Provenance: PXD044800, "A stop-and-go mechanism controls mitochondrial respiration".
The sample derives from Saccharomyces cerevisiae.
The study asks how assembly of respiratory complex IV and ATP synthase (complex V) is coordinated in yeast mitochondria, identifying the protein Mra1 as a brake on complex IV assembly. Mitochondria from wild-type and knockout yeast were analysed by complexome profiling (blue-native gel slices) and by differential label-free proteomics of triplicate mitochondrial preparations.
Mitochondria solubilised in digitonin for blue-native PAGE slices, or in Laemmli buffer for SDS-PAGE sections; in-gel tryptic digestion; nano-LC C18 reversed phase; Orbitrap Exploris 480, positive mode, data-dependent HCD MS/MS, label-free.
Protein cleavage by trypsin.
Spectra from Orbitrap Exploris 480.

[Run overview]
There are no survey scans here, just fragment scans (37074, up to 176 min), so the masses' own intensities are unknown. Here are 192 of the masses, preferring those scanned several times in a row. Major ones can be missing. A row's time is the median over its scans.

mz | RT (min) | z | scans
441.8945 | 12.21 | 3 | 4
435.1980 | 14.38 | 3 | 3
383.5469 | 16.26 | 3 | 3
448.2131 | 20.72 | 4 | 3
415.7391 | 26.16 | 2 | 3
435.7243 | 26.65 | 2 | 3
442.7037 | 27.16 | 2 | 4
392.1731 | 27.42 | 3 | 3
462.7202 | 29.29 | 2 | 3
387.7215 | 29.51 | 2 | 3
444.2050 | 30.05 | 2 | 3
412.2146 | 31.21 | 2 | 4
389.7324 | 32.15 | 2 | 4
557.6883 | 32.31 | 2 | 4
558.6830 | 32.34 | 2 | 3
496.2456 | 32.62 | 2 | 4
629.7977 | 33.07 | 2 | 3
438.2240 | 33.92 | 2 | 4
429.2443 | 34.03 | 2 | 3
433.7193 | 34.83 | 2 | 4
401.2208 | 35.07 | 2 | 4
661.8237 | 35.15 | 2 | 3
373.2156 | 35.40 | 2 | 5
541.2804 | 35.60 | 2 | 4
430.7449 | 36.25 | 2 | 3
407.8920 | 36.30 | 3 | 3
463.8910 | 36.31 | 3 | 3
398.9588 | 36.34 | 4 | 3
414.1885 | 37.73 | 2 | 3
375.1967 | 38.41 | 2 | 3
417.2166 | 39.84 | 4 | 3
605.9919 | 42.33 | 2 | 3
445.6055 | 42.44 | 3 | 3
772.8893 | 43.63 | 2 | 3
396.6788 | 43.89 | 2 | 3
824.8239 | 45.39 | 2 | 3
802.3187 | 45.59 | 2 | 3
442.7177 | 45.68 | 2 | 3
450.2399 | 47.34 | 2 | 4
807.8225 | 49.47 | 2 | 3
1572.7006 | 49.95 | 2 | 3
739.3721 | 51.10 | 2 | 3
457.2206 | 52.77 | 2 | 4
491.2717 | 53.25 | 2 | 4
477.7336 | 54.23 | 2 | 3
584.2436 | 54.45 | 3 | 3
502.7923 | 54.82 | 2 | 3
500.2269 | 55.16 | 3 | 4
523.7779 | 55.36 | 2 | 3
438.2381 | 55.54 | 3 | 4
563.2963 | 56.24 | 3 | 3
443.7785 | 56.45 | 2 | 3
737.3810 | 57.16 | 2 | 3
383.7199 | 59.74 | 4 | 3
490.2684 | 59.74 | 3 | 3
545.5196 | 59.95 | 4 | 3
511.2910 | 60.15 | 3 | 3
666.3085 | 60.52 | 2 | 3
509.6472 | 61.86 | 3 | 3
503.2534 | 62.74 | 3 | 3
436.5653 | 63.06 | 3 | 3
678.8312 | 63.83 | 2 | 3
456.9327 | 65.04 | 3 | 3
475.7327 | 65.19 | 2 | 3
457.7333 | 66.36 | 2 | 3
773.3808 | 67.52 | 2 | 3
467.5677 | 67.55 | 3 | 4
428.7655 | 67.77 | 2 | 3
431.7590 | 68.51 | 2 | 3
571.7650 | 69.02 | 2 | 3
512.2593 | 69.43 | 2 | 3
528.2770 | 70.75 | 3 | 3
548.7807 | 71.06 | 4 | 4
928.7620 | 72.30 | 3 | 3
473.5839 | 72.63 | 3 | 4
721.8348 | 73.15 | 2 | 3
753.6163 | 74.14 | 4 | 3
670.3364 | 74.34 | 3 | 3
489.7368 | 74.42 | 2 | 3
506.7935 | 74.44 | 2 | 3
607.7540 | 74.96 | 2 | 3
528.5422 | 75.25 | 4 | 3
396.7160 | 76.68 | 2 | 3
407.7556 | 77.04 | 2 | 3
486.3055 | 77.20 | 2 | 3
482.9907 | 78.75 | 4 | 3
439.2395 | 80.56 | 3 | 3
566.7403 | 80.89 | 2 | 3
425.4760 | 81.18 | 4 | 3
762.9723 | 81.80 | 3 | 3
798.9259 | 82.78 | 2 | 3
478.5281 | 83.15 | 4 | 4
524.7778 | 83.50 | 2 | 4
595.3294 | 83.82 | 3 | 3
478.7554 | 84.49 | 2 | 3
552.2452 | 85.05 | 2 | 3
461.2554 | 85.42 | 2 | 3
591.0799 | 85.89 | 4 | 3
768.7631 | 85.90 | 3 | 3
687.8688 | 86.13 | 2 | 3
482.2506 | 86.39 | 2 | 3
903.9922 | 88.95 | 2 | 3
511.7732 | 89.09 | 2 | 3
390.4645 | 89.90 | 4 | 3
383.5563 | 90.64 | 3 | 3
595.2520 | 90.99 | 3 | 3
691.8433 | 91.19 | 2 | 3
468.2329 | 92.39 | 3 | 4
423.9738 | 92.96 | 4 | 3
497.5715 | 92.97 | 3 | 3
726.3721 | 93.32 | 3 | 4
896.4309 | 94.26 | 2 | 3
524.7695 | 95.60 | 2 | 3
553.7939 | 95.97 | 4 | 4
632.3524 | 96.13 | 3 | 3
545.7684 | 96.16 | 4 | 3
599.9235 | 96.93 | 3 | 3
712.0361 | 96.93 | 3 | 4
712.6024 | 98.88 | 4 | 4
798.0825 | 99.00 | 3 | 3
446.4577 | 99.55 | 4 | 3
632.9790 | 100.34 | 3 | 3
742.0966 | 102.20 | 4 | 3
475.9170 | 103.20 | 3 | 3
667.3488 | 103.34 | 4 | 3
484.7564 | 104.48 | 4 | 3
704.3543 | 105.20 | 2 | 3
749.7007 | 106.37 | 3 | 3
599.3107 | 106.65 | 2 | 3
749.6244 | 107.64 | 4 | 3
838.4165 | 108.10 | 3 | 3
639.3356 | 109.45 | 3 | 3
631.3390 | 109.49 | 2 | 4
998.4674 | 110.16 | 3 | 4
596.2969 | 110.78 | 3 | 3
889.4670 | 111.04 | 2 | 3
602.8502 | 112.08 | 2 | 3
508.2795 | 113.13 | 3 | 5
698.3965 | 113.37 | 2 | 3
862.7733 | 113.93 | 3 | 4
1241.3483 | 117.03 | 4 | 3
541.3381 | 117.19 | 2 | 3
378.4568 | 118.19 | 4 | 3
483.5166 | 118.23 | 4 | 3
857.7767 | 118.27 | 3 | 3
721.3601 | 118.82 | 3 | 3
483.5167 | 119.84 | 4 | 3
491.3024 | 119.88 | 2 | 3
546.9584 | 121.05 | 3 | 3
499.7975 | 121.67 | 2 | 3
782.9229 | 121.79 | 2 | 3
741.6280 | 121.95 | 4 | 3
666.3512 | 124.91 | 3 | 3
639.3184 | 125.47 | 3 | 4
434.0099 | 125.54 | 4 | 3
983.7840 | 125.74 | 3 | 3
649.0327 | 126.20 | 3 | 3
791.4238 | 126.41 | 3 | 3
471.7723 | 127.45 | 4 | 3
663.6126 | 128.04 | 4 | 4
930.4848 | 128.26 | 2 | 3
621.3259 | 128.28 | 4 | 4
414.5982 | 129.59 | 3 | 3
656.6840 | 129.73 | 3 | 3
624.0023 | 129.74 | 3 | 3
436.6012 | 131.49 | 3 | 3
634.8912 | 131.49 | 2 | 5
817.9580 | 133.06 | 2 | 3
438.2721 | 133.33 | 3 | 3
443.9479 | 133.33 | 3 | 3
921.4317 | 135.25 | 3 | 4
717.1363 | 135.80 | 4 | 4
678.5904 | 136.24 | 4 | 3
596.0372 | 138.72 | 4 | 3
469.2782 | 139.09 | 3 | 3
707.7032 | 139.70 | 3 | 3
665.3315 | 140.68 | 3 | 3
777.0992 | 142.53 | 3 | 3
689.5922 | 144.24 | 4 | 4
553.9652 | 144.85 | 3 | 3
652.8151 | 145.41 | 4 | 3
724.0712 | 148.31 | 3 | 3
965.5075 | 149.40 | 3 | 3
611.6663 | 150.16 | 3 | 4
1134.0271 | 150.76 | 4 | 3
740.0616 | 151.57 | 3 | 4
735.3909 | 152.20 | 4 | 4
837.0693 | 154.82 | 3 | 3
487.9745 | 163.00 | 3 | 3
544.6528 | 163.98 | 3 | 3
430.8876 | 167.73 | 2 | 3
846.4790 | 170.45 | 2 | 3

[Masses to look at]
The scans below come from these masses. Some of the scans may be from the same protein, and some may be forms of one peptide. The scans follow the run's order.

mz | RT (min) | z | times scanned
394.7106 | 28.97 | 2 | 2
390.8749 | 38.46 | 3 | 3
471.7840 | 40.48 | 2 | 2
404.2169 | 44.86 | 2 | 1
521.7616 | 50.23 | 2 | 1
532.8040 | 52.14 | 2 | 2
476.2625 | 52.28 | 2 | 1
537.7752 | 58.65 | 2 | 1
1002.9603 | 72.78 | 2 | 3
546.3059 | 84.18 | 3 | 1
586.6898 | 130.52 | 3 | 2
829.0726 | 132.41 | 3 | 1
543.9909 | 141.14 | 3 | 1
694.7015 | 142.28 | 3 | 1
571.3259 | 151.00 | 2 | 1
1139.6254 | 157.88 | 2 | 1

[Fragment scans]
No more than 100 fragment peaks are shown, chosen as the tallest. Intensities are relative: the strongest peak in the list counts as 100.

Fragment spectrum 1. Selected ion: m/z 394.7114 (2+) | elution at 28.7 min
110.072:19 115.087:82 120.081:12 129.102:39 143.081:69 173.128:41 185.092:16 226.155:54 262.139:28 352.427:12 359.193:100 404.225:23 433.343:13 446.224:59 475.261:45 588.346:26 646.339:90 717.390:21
Best candidate: AASLSPKD
Reliability: 99%
Protein: External NADH-ubiquinone oxidoreductase 1, mitochondrial (NDE1, P40215)
Identified fragments:
y2 262.139
y3 359.193
y4 446.224
y6 646.339
b2 143.081
a2 115.087
internal SP 185.092
internal PK 226.155

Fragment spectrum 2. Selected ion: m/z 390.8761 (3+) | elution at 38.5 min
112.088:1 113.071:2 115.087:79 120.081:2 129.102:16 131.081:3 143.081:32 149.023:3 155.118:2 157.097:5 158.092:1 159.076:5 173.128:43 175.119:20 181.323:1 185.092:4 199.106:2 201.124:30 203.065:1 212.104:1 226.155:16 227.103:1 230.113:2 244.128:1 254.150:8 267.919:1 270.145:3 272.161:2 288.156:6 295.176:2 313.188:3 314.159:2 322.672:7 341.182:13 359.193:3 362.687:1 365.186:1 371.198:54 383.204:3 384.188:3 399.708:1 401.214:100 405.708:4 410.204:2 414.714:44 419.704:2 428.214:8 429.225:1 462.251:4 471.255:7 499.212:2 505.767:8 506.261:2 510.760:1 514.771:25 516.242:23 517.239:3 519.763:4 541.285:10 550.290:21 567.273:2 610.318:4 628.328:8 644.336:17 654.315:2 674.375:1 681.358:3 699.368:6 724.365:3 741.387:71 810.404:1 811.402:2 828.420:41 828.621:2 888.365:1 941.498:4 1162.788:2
Compared with scan 1, this peptide measures about 382.20 Da heavier. Recurring here: scan 1's b2. Shifted by that mass: that scan's y2 to 644.336 (y5 here), y3 to 741.387 (y6 here), y4 to 828.420 (y7 here).
Best candidate: AASLSPKDPER
Reliability: 99%
Protein: External NADH-ubiquinone oxidoreductase 1, mitochondrial (NDE1, P40215)
Identified fragments:
y1 175.119
y3 401.214
y4 516.242
y5 644.336
y5(2+) 322.672
y6 741.387
y6(2+) 371.198
y7 828.420
y7(2+) 414.714
y8 941.498
y8(2+) 471.255
y9(2+) 514.771
y10(2+) 550.290
b2 143.081
b3 230.113
y1-NH3 158.092
y3-H2O 383.204
y3-NH3 384.188
y4-NH3 499.212
y5-NH3(2+) 314.159
y6-NH3 724.365
y6-NH3(2+) 362.687
y7-H2O 810.404
y7-H2O(2+) 405.708
y8-H2O(2+) 462.251
y9-H2O(2+) 505.767
y9-NH3(2+) 506.261
y10-H2O(2+) 541.285
b3-H2O 212.104
a2 115.087
internal AS-CO 131.081
internal SP-CO 157.097
internal AS 159.076
internal SL-CO 173.128
internal SP 185.092
internal PE-CO 199.106
internal SL 201.124
internal PK 226.155
internal PE 227.103
internal KD 244.128
internal ASL-H2O 254.150
internal SLS-H2O 270.145
internal ASL 272.161
internal SLS 288.156
internal SPK-H2O 295.176
internal SPK 313.188
internal PKD 341.182
internal ASLS 359.193
internal SPKD 428.214
internal PKDPE 567.273
imm R-NH3 112.088

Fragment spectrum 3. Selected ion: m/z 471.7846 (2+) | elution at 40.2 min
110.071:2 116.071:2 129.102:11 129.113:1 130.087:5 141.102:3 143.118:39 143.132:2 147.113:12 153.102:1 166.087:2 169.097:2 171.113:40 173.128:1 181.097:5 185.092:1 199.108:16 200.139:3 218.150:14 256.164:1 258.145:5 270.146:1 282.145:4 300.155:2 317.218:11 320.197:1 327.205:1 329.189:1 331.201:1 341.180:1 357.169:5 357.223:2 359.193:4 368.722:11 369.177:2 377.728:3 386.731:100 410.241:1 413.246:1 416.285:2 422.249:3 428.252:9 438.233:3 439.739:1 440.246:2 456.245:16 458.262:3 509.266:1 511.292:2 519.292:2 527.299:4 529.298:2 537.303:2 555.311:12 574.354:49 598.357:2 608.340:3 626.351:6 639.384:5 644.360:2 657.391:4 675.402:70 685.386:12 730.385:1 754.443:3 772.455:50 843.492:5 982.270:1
Best candidate: VAPTTGVVAK
Reliability: 99%
Protein: External NADH-ubiquinone oxidoreductase 1, mitochondrial (NDE1, P40215)
Identified fragments:
y1 147.113
y2 218.150
y3 317.218
y4 416.285
y6 574.354
y7 675.402
y8 772.455
y8(2+) 386.731
y9 843.492
y9(2+) 422.249
b2 171.113
b7 626.351
y1-H2O 129.102
y1-NH3 130.087
y2-H2O 200.139
y7-H2O 657.391
y8-H2O 754.443
y8-H2O(2+) 377.728
y9-H2O(2+) 413.246
b2-H2O 153.102
b6-H2O 509.266
b7-H2O 608.340
a2 143.118
a7 598.357
internal AP-CO 141.102
internal AP 169.097
internal PT-H2O 181.097
internal PT 199.108
internal GVV 256.164
internal TGV 258.145
internal APT 270.146
internal PTT-H2O 282.145
internal PTT 300.155
internal GVVA 327.205
internal TTGV 359.193
internal PTTGV 456.245
internal PTTGVV 555.311

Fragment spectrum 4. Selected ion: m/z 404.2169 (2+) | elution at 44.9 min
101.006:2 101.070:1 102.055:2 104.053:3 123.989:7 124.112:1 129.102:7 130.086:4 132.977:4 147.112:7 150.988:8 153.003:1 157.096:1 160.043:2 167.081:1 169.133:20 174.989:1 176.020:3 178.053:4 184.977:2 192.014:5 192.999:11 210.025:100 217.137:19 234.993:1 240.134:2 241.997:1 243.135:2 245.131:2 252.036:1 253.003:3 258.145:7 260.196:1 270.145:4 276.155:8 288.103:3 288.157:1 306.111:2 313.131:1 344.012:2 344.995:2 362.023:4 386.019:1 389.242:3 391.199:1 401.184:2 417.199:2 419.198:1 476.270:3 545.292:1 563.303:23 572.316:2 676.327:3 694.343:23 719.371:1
Best candidate: IMSSIEK
Reliability: 99%
Protein: External NADH-ubiquinone oxidoreductase 1, mitochondrial (NDE1, P40215)
Identified fragments:
y1 147.112
y2 276.155
y3 389.242
y4 476.270
y5 563.303
y6 694.343
b2 245.131
b4 419.198
y1-H2O 129.102
y1-NH3 130.086
y2-H2O 258.145
y5-H2O 545.292
y6-H2O 676.327
b4-H2O 401.184
a2 217.137
a4 391.199
internal SSI-H2O 270.145
internal MSS-H2O 288.103
internal SSI 288.157
internal MSS 306.111
internal SSIE 417.199
imm E 102.055
imm M 104.053

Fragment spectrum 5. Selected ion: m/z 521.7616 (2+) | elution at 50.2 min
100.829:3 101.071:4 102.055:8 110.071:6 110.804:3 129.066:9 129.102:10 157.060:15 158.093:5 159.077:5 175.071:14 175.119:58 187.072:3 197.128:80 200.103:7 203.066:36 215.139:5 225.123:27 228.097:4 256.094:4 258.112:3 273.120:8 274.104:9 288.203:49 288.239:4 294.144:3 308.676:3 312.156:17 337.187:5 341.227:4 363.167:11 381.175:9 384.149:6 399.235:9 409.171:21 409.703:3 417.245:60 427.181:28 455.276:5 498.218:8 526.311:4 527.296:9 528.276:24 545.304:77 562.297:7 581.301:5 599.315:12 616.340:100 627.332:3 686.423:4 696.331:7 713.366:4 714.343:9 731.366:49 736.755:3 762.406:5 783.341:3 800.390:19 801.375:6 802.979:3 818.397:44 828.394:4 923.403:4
Best candidate: [Glu->pyro-Glu]-EISDAQEIR
Reliability: 75%
Protein: External NADH-ubiquinone oxidoreductase 1, mitochondrial (NDE1, P40215), if the peptide is right
Identified fragments:
y1 175.119
y2 288.203
y3 417.245
y4 545.304
y5 616.340
y5(2+) 308.676
y6 731.366
y7 818.397
y7(2+) 409.703
b2 225.123
b3 312.156
b4 427.181
b5 498.218
y1-NH3 158.093
y3-H2O 399.235
y4-H2O 527.296
y4-NH3 528.276
y5-NH3 599.315
y6-NH3 714.343
y7-H2O 800.390
y7-NH3 801.375
b3-H2O 294.144
b4-H2O 409.171
a2 197.128
internal DA-CO 159.077
internal SD-CO 175.071
internal DA 187.072
internal AQ 200.103
internal SD 203.066
internal SDA-H2O 256.094
internal SDA 274.104
imm Q 101.071
imm E 102.055

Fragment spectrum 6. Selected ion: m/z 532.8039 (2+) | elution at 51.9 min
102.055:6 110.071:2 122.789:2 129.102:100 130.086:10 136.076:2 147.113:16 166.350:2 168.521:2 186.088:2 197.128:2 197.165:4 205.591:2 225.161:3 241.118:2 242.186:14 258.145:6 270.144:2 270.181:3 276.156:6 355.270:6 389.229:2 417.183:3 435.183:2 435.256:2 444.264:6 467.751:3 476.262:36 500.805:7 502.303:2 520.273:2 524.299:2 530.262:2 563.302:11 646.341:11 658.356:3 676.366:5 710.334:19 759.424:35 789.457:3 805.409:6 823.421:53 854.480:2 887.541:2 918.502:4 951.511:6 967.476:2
Compared with scan 4, the neutral mass is about 257.17 Da heavier. The peaks in common include scan 4's y1, y2, y4 and y5. Shifted by that mass: that scan's b2 to 502.303 (b4 here), b4 to 676.366 (b6 here), y6 to 951.511 (y8 here).
Best candidate: LKIM[Oxidation]SSIEK
Reliability: 99%
Protein: External NADH-ubiquinone oxidoreductase 1, mitochondrial (NDE1, P40215)
Identified fragments:
y1 147.113
y2 276.156
y4 476.262
y5 563.302
y6 710.334
y7 823.421
y8 951.511
b2 242.186
b3 355.270
b4 502.303
b6 676.366
b7 789.457
b8 918.502
y1-H2O 129.102
y1-NH3 130.086
y2-H2O 258.145
y6-CH4SO 646.341
y7-CH4SO 759.424
y7-H2O 805.409
y8-NH3(2+) 467.751
b2-NH3 225.161
b6-H2O 658.356
precursor-CH4SO(2+) 500.805
precursor-NH3(2+) 524.299
imm E 102.055

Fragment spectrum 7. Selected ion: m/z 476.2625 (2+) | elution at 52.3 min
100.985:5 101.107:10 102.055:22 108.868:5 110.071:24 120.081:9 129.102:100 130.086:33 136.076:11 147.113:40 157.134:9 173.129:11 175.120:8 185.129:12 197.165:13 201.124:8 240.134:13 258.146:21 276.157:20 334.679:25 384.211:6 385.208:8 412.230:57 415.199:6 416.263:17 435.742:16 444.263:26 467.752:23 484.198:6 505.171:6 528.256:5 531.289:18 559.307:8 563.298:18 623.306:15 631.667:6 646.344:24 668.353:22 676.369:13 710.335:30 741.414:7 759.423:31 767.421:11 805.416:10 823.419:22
Relative to scan 6, the neutral mass is about 113.08 Da lighter. The peaks in common include scan 6's y1, y2, y5, y6 and y7. Shifted by that mass: scan 6's b7 to 676.369 (b6 here), b8 to 805.416 (b7 here).
Best candidate: KIM[Oxidation]SSIEK
Reliability: 99%
Protein: External NADH-ubiquinone oxidoreductase 1, mitochondrial (NDE1, P40215)
Identified fragments:
y1 147.113
y2 276.157
y5 563.298
y6 710.335
y7 823.419
b6 676.369
b7 805.416
y1-H2O 129.102
y1-NH3 130.086
y2-H2O 258.146
y6-CH4SO 646.344
y7-CH4SO 759.423
b7-CH4SO 741.414
a1 101.107
precursor-CH4SO(2+) 444.263
precursor-NH3(2+) 467.752
imm E 102.055

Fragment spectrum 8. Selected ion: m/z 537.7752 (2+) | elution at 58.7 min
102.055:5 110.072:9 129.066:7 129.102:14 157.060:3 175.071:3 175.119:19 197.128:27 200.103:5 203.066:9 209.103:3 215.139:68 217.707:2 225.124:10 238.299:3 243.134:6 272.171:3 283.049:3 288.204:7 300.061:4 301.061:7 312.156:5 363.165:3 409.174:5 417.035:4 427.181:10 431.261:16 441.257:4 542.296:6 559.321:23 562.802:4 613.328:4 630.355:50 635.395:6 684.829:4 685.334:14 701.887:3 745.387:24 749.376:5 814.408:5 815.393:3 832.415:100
Best candidate: EISDAQE[Methyl]IR
Reliability: 90%
Protein: External NADH-ubiquinone oxidoreductase 1, mitochondrial (NDE1, P40215)
Identified fragments:
y1 175.119
y2 288.204
y3 431.261
y4 559.321
y5 630.355
y6 745.387
y7 832.415
b2 243.134
y4-NH3 542.296
y5-NH3 613.328
y7-H2O 814.408
y7-NH3 815.393
b2-H2O 225.124
b3-H2O 312.156
b4-H2O 427.181
a1 102.055
a2 215.139
internal SD-CO 175.071
internal AQ 200.103
internal SD 203.066

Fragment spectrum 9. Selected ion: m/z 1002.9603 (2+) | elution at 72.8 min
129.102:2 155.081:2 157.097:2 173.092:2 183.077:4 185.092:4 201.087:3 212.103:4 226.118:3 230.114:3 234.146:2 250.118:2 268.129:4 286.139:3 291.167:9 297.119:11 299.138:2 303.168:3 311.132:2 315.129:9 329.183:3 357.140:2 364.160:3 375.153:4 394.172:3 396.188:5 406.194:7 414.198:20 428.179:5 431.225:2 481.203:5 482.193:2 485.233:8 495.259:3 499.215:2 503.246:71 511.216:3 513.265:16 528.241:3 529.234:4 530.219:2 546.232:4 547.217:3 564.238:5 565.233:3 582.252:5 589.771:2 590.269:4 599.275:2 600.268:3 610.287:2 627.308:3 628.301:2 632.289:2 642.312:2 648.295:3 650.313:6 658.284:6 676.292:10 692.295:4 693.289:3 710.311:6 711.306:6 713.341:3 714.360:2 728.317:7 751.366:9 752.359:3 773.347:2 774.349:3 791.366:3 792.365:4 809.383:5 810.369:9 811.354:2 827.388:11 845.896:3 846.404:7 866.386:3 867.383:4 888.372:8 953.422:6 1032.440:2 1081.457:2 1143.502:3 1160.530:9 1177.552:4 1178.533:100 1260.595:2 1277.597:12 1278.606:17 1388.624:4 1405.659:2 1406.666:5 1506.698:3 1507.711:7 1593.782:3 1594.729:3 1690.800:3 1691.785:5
Best candidate: EANPSTQVPQSDTFPN[Deamidated]GSK
Reliability: 99%
Protein: External NADH-ubiquinone oxidoreductase 1, mitochondrial (NDE1, P40215)
Identified fragments:
y2 234.146
y3 291.167
y4 406.194
y5 503.246
y6 650.313
y7 751.366
y8 866.386
y9 953.422
y11 1178.533
y11(2+) 589.771
y12 1277.597
y13 1405.659
y14 1506.698
y16 1690.800
y16(2+) 845.896
b2 201.087
b3 315.129
b5 499.215
b6 600.268
b7 728.317
b8 827.388
y1-H2O 129.102
y5-H2O 485.233
y11-H2O 1160.530
y13-NH3 1388.624
b2-H2O 183.077
b3-H2O 297.119
b4-H2O 394.172
b5-H2O 481.203
b5-NH3 482.193
b6-H2O 582.252
b7-H2O 710.311
b8-H2O 809.383
b8-NH3 810.369
a2 173.092
internal PS-CO 157.097
internal PS 185.092
internal NP 212.103
internal PQ 226.118
internal TQ 230.114
internal PST-H2O 268.129
internal PST 286.139
internal TQV 329.183
internal PN[Deamidated]GS 357.140
internal PSTQ 414.198
internal PQSD 428.179
internal PSTQV 513.265
internal PQSDTF 676.292
y12 isotope 1278.606

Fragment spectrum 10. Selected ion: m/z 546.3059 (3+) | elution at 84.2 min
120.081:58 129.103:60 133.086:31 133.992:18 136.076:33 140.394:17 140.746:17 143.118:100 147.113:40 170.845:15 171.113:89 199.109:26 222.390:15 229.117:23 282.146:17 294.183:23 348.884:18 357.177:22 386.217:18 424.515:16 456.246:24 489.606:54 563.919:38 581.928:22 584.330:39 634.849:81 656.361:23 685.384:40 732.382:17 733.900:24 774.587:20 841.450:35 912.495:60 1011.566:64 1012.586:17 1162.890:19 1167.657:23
Compared with scan 3, the neutral mass is about 694.34 Da heavier. Shared peaks include that scan's b2 and y1. Shifted by that mass, divided by the ion's charge: that scan's y2 to 912.495 (y7 here), y3 to 1011.566 (y8 here), y8(2+) to 733.900 (y13(2+) here).
Best candidate: VAPTTGVVAK[Carbamidomethyl]QSFFK
Reliability: 70%
Protein: External NADH-ubiquinone oxidoreductase 1, mitochondrial (NDE1, P40215), if the peptide is right
Identified fragments:
y1 147.113
y2 294.183
y6 841.450
y7 912.495
y8 1011.566
y10 1167.657
y10(2+) 584.330
y11(2+) 634.849
y12(2+) 685.384
y13(2+) 733.900
y13(3+) 489.606
b2 171.113
y1-H2O 129.103
a2 143.118
internal PT 199.109
internal PTTG 357.177
internal PTTGV 456.246
imm F 120.081

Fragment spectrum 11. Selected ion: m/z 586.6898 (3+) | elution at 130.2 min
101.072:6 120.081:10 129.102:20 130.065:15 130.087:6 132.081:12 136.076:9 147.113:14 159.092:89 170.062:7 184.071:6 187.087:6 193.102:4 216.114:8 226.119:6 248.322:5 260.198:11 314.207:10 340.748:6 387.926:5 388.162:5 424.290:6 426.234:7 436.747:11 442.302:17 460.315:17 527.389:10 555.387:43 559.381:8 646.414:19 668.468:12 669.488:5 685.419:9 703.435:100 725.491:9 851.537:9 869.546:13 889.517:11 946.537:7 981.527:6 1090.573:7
Best candidate: KTLVILGSGWGSVSLLK
Reliability: 99%
Protein: External NADH-ubiquinone oxidoreductase 1, mitochondrial (NDE1, P40215)
Identified fragments:
y1 147.113
y2 260.198
y4 460.315
y5 559.381
y6 646.414
y7 703.435
y8 889.517
y9 946.537
b4 442.302
b5 555.387
b6 668.468
b7 725.491
b9 869.546
y1-H2O 129.102
y1-NH3 130.087
y7-H2O 685.419
y8-NH3(2+) 436.747
b4-H2O 424.290
b9-H2O 851.537
a5 527.389
internal TLV 314.207
internal GSGW 388.162
imm W 159.092

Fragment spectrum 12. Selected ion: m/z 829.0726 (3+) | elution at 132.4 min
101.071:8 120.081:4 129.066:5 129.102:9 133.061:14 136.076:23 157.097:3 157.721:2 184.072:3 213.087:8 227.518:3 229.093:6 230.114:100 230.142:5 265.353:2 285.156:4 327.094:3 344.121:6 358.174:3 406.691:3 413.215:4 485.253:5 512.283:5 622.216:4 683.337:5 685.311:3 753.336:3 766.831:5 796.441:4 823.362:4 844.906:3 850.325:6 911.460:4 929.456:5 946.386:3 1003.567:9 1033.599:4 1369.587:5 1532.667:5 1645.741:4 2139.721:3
Best candidate: NNDYDLDLKYDYLVVGVGAQPN
Reliability: 90%
Protein: External NADH-ubiquinone oxidoreductase 1, mitochondrial (NDE1, P40215)
Identified fragments:
y1 133.061
y2 230.114
y3 358.174
b2 229.093
b3 344.121
b5 622.216
b7 850.325
b11 1369.587
b11(2+) 685.311
b12 1532.667
b12(2+) 766.831
b13 1645.741
b13(2+) 823.362
y2-NH3 213.087
b3-NH3 327.094
b8-NH3 946.386
internal GA 129.066
internal VG-CO 129.102
internal VG 157.097
internal GVGA 285.156
imm Q 101.071
imm Y 136.076

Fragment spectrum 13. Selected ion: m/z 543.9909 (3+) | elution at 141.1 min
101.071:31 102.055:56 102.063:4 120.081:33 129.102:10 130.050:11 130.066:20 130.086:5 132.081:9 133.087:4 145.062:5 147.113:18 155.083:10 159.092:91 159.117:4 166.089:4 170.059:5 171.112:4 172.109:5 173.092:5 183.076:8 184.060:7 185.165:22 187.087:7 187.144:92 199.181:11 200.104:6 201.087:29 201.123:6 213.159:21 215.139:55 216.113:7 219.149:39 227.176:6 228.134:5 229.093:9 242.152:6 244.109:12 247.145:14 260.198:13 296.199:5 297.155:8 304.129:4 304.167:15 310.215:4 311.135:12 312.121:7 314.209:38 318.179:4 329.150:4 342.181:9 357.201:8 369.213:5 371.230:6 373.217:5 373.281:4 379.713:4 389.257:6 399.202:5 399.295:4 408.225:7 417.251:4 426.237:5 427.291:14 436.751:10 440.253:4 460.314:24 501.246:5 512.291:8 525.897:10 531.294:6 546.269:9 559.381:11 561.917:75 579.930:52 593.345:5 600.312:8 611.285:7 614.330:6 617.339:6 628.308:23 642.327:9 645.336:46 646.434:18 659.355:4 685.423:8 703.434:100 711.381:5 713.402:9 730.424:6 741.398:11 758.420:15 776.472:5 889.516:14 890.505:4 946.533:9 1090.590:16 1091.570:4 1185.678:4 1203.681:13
Compared with scan 11, this peptide measures about 128.10 Da lighter. The peaks in common include scan 11's y1, y2, y4, y5, y7, y8 and y9. Shifted by that mass: scan 11's b4 to 314.209 (b3 here), b5 to 427.291 (b4 here).
Best candidate: TLVILGSGWGSVSLLK
Reliability: 99%
Protein: External NADH-ubiquinone oxidoreductase 1, mitochondrial (NDE1, P40215)
Identified fragments:
y1 147.113
y2 260.198
y3 373.281
y3(2+) 187.144
y4 460.314
y5 559.381
y7 703.434
y8 889.516
y9 946.533
y11 1090.590
y12 1203.681
b2 215.139
b3 314.209
b4 427.291
y1-H2O 129.102
y1-NH3 130.086
y7-H2O 685.423
y8-NH3(2+) 436.751
y12-H2O 1185.678
b3-H2O 296.199
a4 399.295
internal ILGS 371.230
imm W 159.092

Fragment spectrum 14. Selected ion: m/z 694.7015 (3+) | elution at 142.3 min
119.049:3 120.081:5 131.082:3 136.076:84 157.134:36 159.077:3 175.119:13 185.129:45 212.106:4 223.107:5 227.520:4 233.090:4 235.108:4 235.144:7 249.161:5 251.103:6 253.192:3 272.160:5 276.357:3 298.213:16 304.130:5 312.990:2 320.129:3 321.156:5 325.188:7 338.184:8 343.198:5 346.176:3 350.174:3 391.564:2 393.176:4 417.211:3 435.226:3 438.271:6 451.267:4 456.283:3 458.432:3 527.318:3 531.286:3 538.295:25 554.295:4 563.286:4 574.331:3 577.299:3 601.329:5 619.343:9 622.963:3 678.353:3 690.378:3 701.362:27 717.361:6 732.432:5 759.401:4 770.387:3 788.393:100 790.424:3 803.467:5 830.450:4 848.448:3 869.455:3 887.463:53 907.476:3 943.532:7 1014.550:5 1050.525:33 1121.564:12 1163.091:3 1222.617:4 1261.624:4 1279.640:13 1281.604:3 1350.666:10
Best candidate: ALLYSALAGTAYVSYSLYR
Reliability: 99%
Protein: External NADH-ubiquinone oxidoreductase 1, mitochondrial (NDE1, P40215)
Identified fragments:
y1 175.119
y2 338.184
y3 451.267
y4 538.295
y5 701.362
y6 788.393
y7 887.463
y8 1050.525
y9 1121.564
y10 1222.617
y11 1279.640
y12 1350.666
b2 185.129
b3 298.213
b6 619.343
b7 732.432
b8 803.467
y2-NH3 321.156
y6-H2O 770.387
y7-H2O 869.455
y7-H2O(2+) 435.226
y11-H2O 1261.624
b6-H2O 601.329
b10-H2O 943.532
a2 157.134
internal SA-CO 131.082
internal SA 159.077
internal YS-CO 223.107
internal YS-H2O 233.090
internal AY 235.108
internal YS 251.103
internal SAL 272.160
internal SALA 343.198
internal YVS 350.174
internal GTAY 393.176
imm Y 136.076

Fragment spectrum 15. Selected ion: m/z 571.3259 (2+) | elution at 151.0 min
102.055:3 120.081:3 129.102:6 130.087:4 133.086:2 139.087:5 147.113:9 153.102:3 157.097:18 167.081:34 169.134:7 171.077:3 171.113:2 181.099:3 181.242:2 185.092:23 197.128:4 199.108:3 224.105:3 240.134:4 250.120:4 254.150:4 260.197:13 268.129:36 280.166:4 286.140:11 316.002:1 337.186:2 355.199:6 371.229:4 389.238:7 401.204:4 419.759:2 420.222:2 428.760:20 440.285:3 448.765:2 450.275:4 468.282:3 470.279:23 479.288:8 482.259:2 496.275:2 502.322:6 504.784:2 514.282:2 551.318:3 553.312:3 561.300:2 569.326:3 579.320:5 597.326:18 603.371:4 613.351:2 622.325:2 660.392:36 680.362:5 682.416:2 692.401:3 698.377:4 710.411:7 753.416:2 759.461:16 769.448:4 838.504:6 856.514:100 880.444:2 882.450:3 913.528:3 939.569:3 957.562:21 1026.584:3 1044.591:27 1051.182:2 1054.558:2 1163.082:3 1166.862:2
Best candidate: PSTPVGTIELK
Reliability: 99%
Protein: External NADH-ubiquinone oxidoreductase 1, mitochondrial (NDE1, P40215)
Identified fragments:
y1 147.113
y2 260.197
y3 389.238
y4 502.322
y5 603.371
y6 660.392
y7 759.461
y8 856.514
y8(2+) 428.760
y9 957.562
y9(2+) 479.288
y10 1044.591
b2 185.092
b3 286.140
b5 482.259
b8 753.416
b9 882.450
y1-H2O 129.102
y1-NH3 130.087
y3-H2O 371.229
y8-H2O 838.504
y8-H2O(2+) 419.759
y9-H2O(2+) 470.279
y10-H2O 1026.584
y10-NH3(2+) 514.282
b2-H2O 167.081
b3-H2O 268.129
b7-H2O 622.325
a2 157.097
internal PV-CO 169.134
internal TP-CO 171.113
internal TP-H2O 181.099
internal PV 197.128
internal TP 199.108
internal PVG 254.150
internal TPVG 355.199
internal GTIE 401.204
internal PVGTI 468.282
internal PVGTIE 597.326
imm E 102.055

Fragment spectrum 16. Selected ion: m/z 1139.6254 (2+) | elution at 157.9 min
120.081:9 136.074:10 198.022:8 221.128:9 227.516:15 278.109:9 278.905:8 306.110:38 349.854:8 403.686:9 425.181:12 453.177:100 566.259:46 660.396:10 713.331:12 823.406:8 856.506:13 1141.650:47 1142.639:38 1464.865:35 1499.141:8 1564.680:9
Best candidate: [Formyl]-NYFLFTPLLPSTPVGTIELK
Reliability: 40%
Protein: External NADH-ubiquinone oxidoreductase 1, mitochondrial (NDE1, P40215), if the peptide is right
Identified fragments:
y6 660.396
y8 856.506
y11 1141.650
y14 1464.865
b2 306.110
b3 453.177
b4 566.259
b5 713.331
a2 278.109
a3 425.181
imm F 120.081
imm Y 136.074

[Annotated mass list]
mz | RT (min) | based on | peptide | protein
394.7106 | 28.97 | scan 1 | AASLSPKD | NDE1
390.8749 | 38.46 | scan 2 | AASLSPKDPER | NDE1
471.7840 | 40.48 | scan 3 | VAPTTGVVAK | NDE1
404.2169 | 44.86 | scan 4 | IMSSIEK | NDE1
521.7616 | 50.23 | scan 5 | [Glu->pyro-Glu]-EISDAQEIR (uncertain) | NDE1, if the peptide is right
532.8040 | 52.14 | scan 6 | LKIM[Oxidation]SSIEK | NDE1
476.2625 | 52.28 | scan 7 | KIM[Oxidation]SSIEK | NDE1
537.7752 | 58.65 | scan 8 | EISDAQE[Methyl]IR | NDE1
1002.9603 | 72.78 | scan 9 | EANPSTQVPQSDTFPN[Deamidated]GSK | NDE1
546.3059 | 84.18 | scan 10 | VAPTTGVVAK[Carbamidomethyl]QSFFK (uncertain) | NDE1, if the peptide is right
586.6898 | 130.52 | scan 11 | KTLVILGSGWGSVSLLK | NDE1
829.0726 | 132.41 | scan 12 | NNDYDLDLKYDYLVVGVGAQPN | NDE1
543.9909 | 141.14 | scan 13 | TLVILGSGWGSVSLLK | NDE1
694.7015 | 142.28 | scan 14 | ALLYSALAGTAYVSYSLYR | NDE1
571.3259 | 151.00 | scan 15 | PSTPVGTIELK | NDE1
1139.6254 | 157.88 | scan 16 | [Formyl]-NYFLFTPLLPSTPVGTIELK (only a guess) | NDE1, if the peptide is right

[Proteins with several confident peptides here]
- Scans 1, 2, 3, 4, 6, 7, 8, 9, 11, 12, 13, 14 and 15: 13 peptides of External NADH-ubiquinone oxidoreductase 1, mitochondrial (NDE1, P40215). These scans cover residues 51-60, 74-111, 113-129, 154-164, 206-227 and 243-271 of its 560 residues. Scans 5, 10 and 16 may belong here too.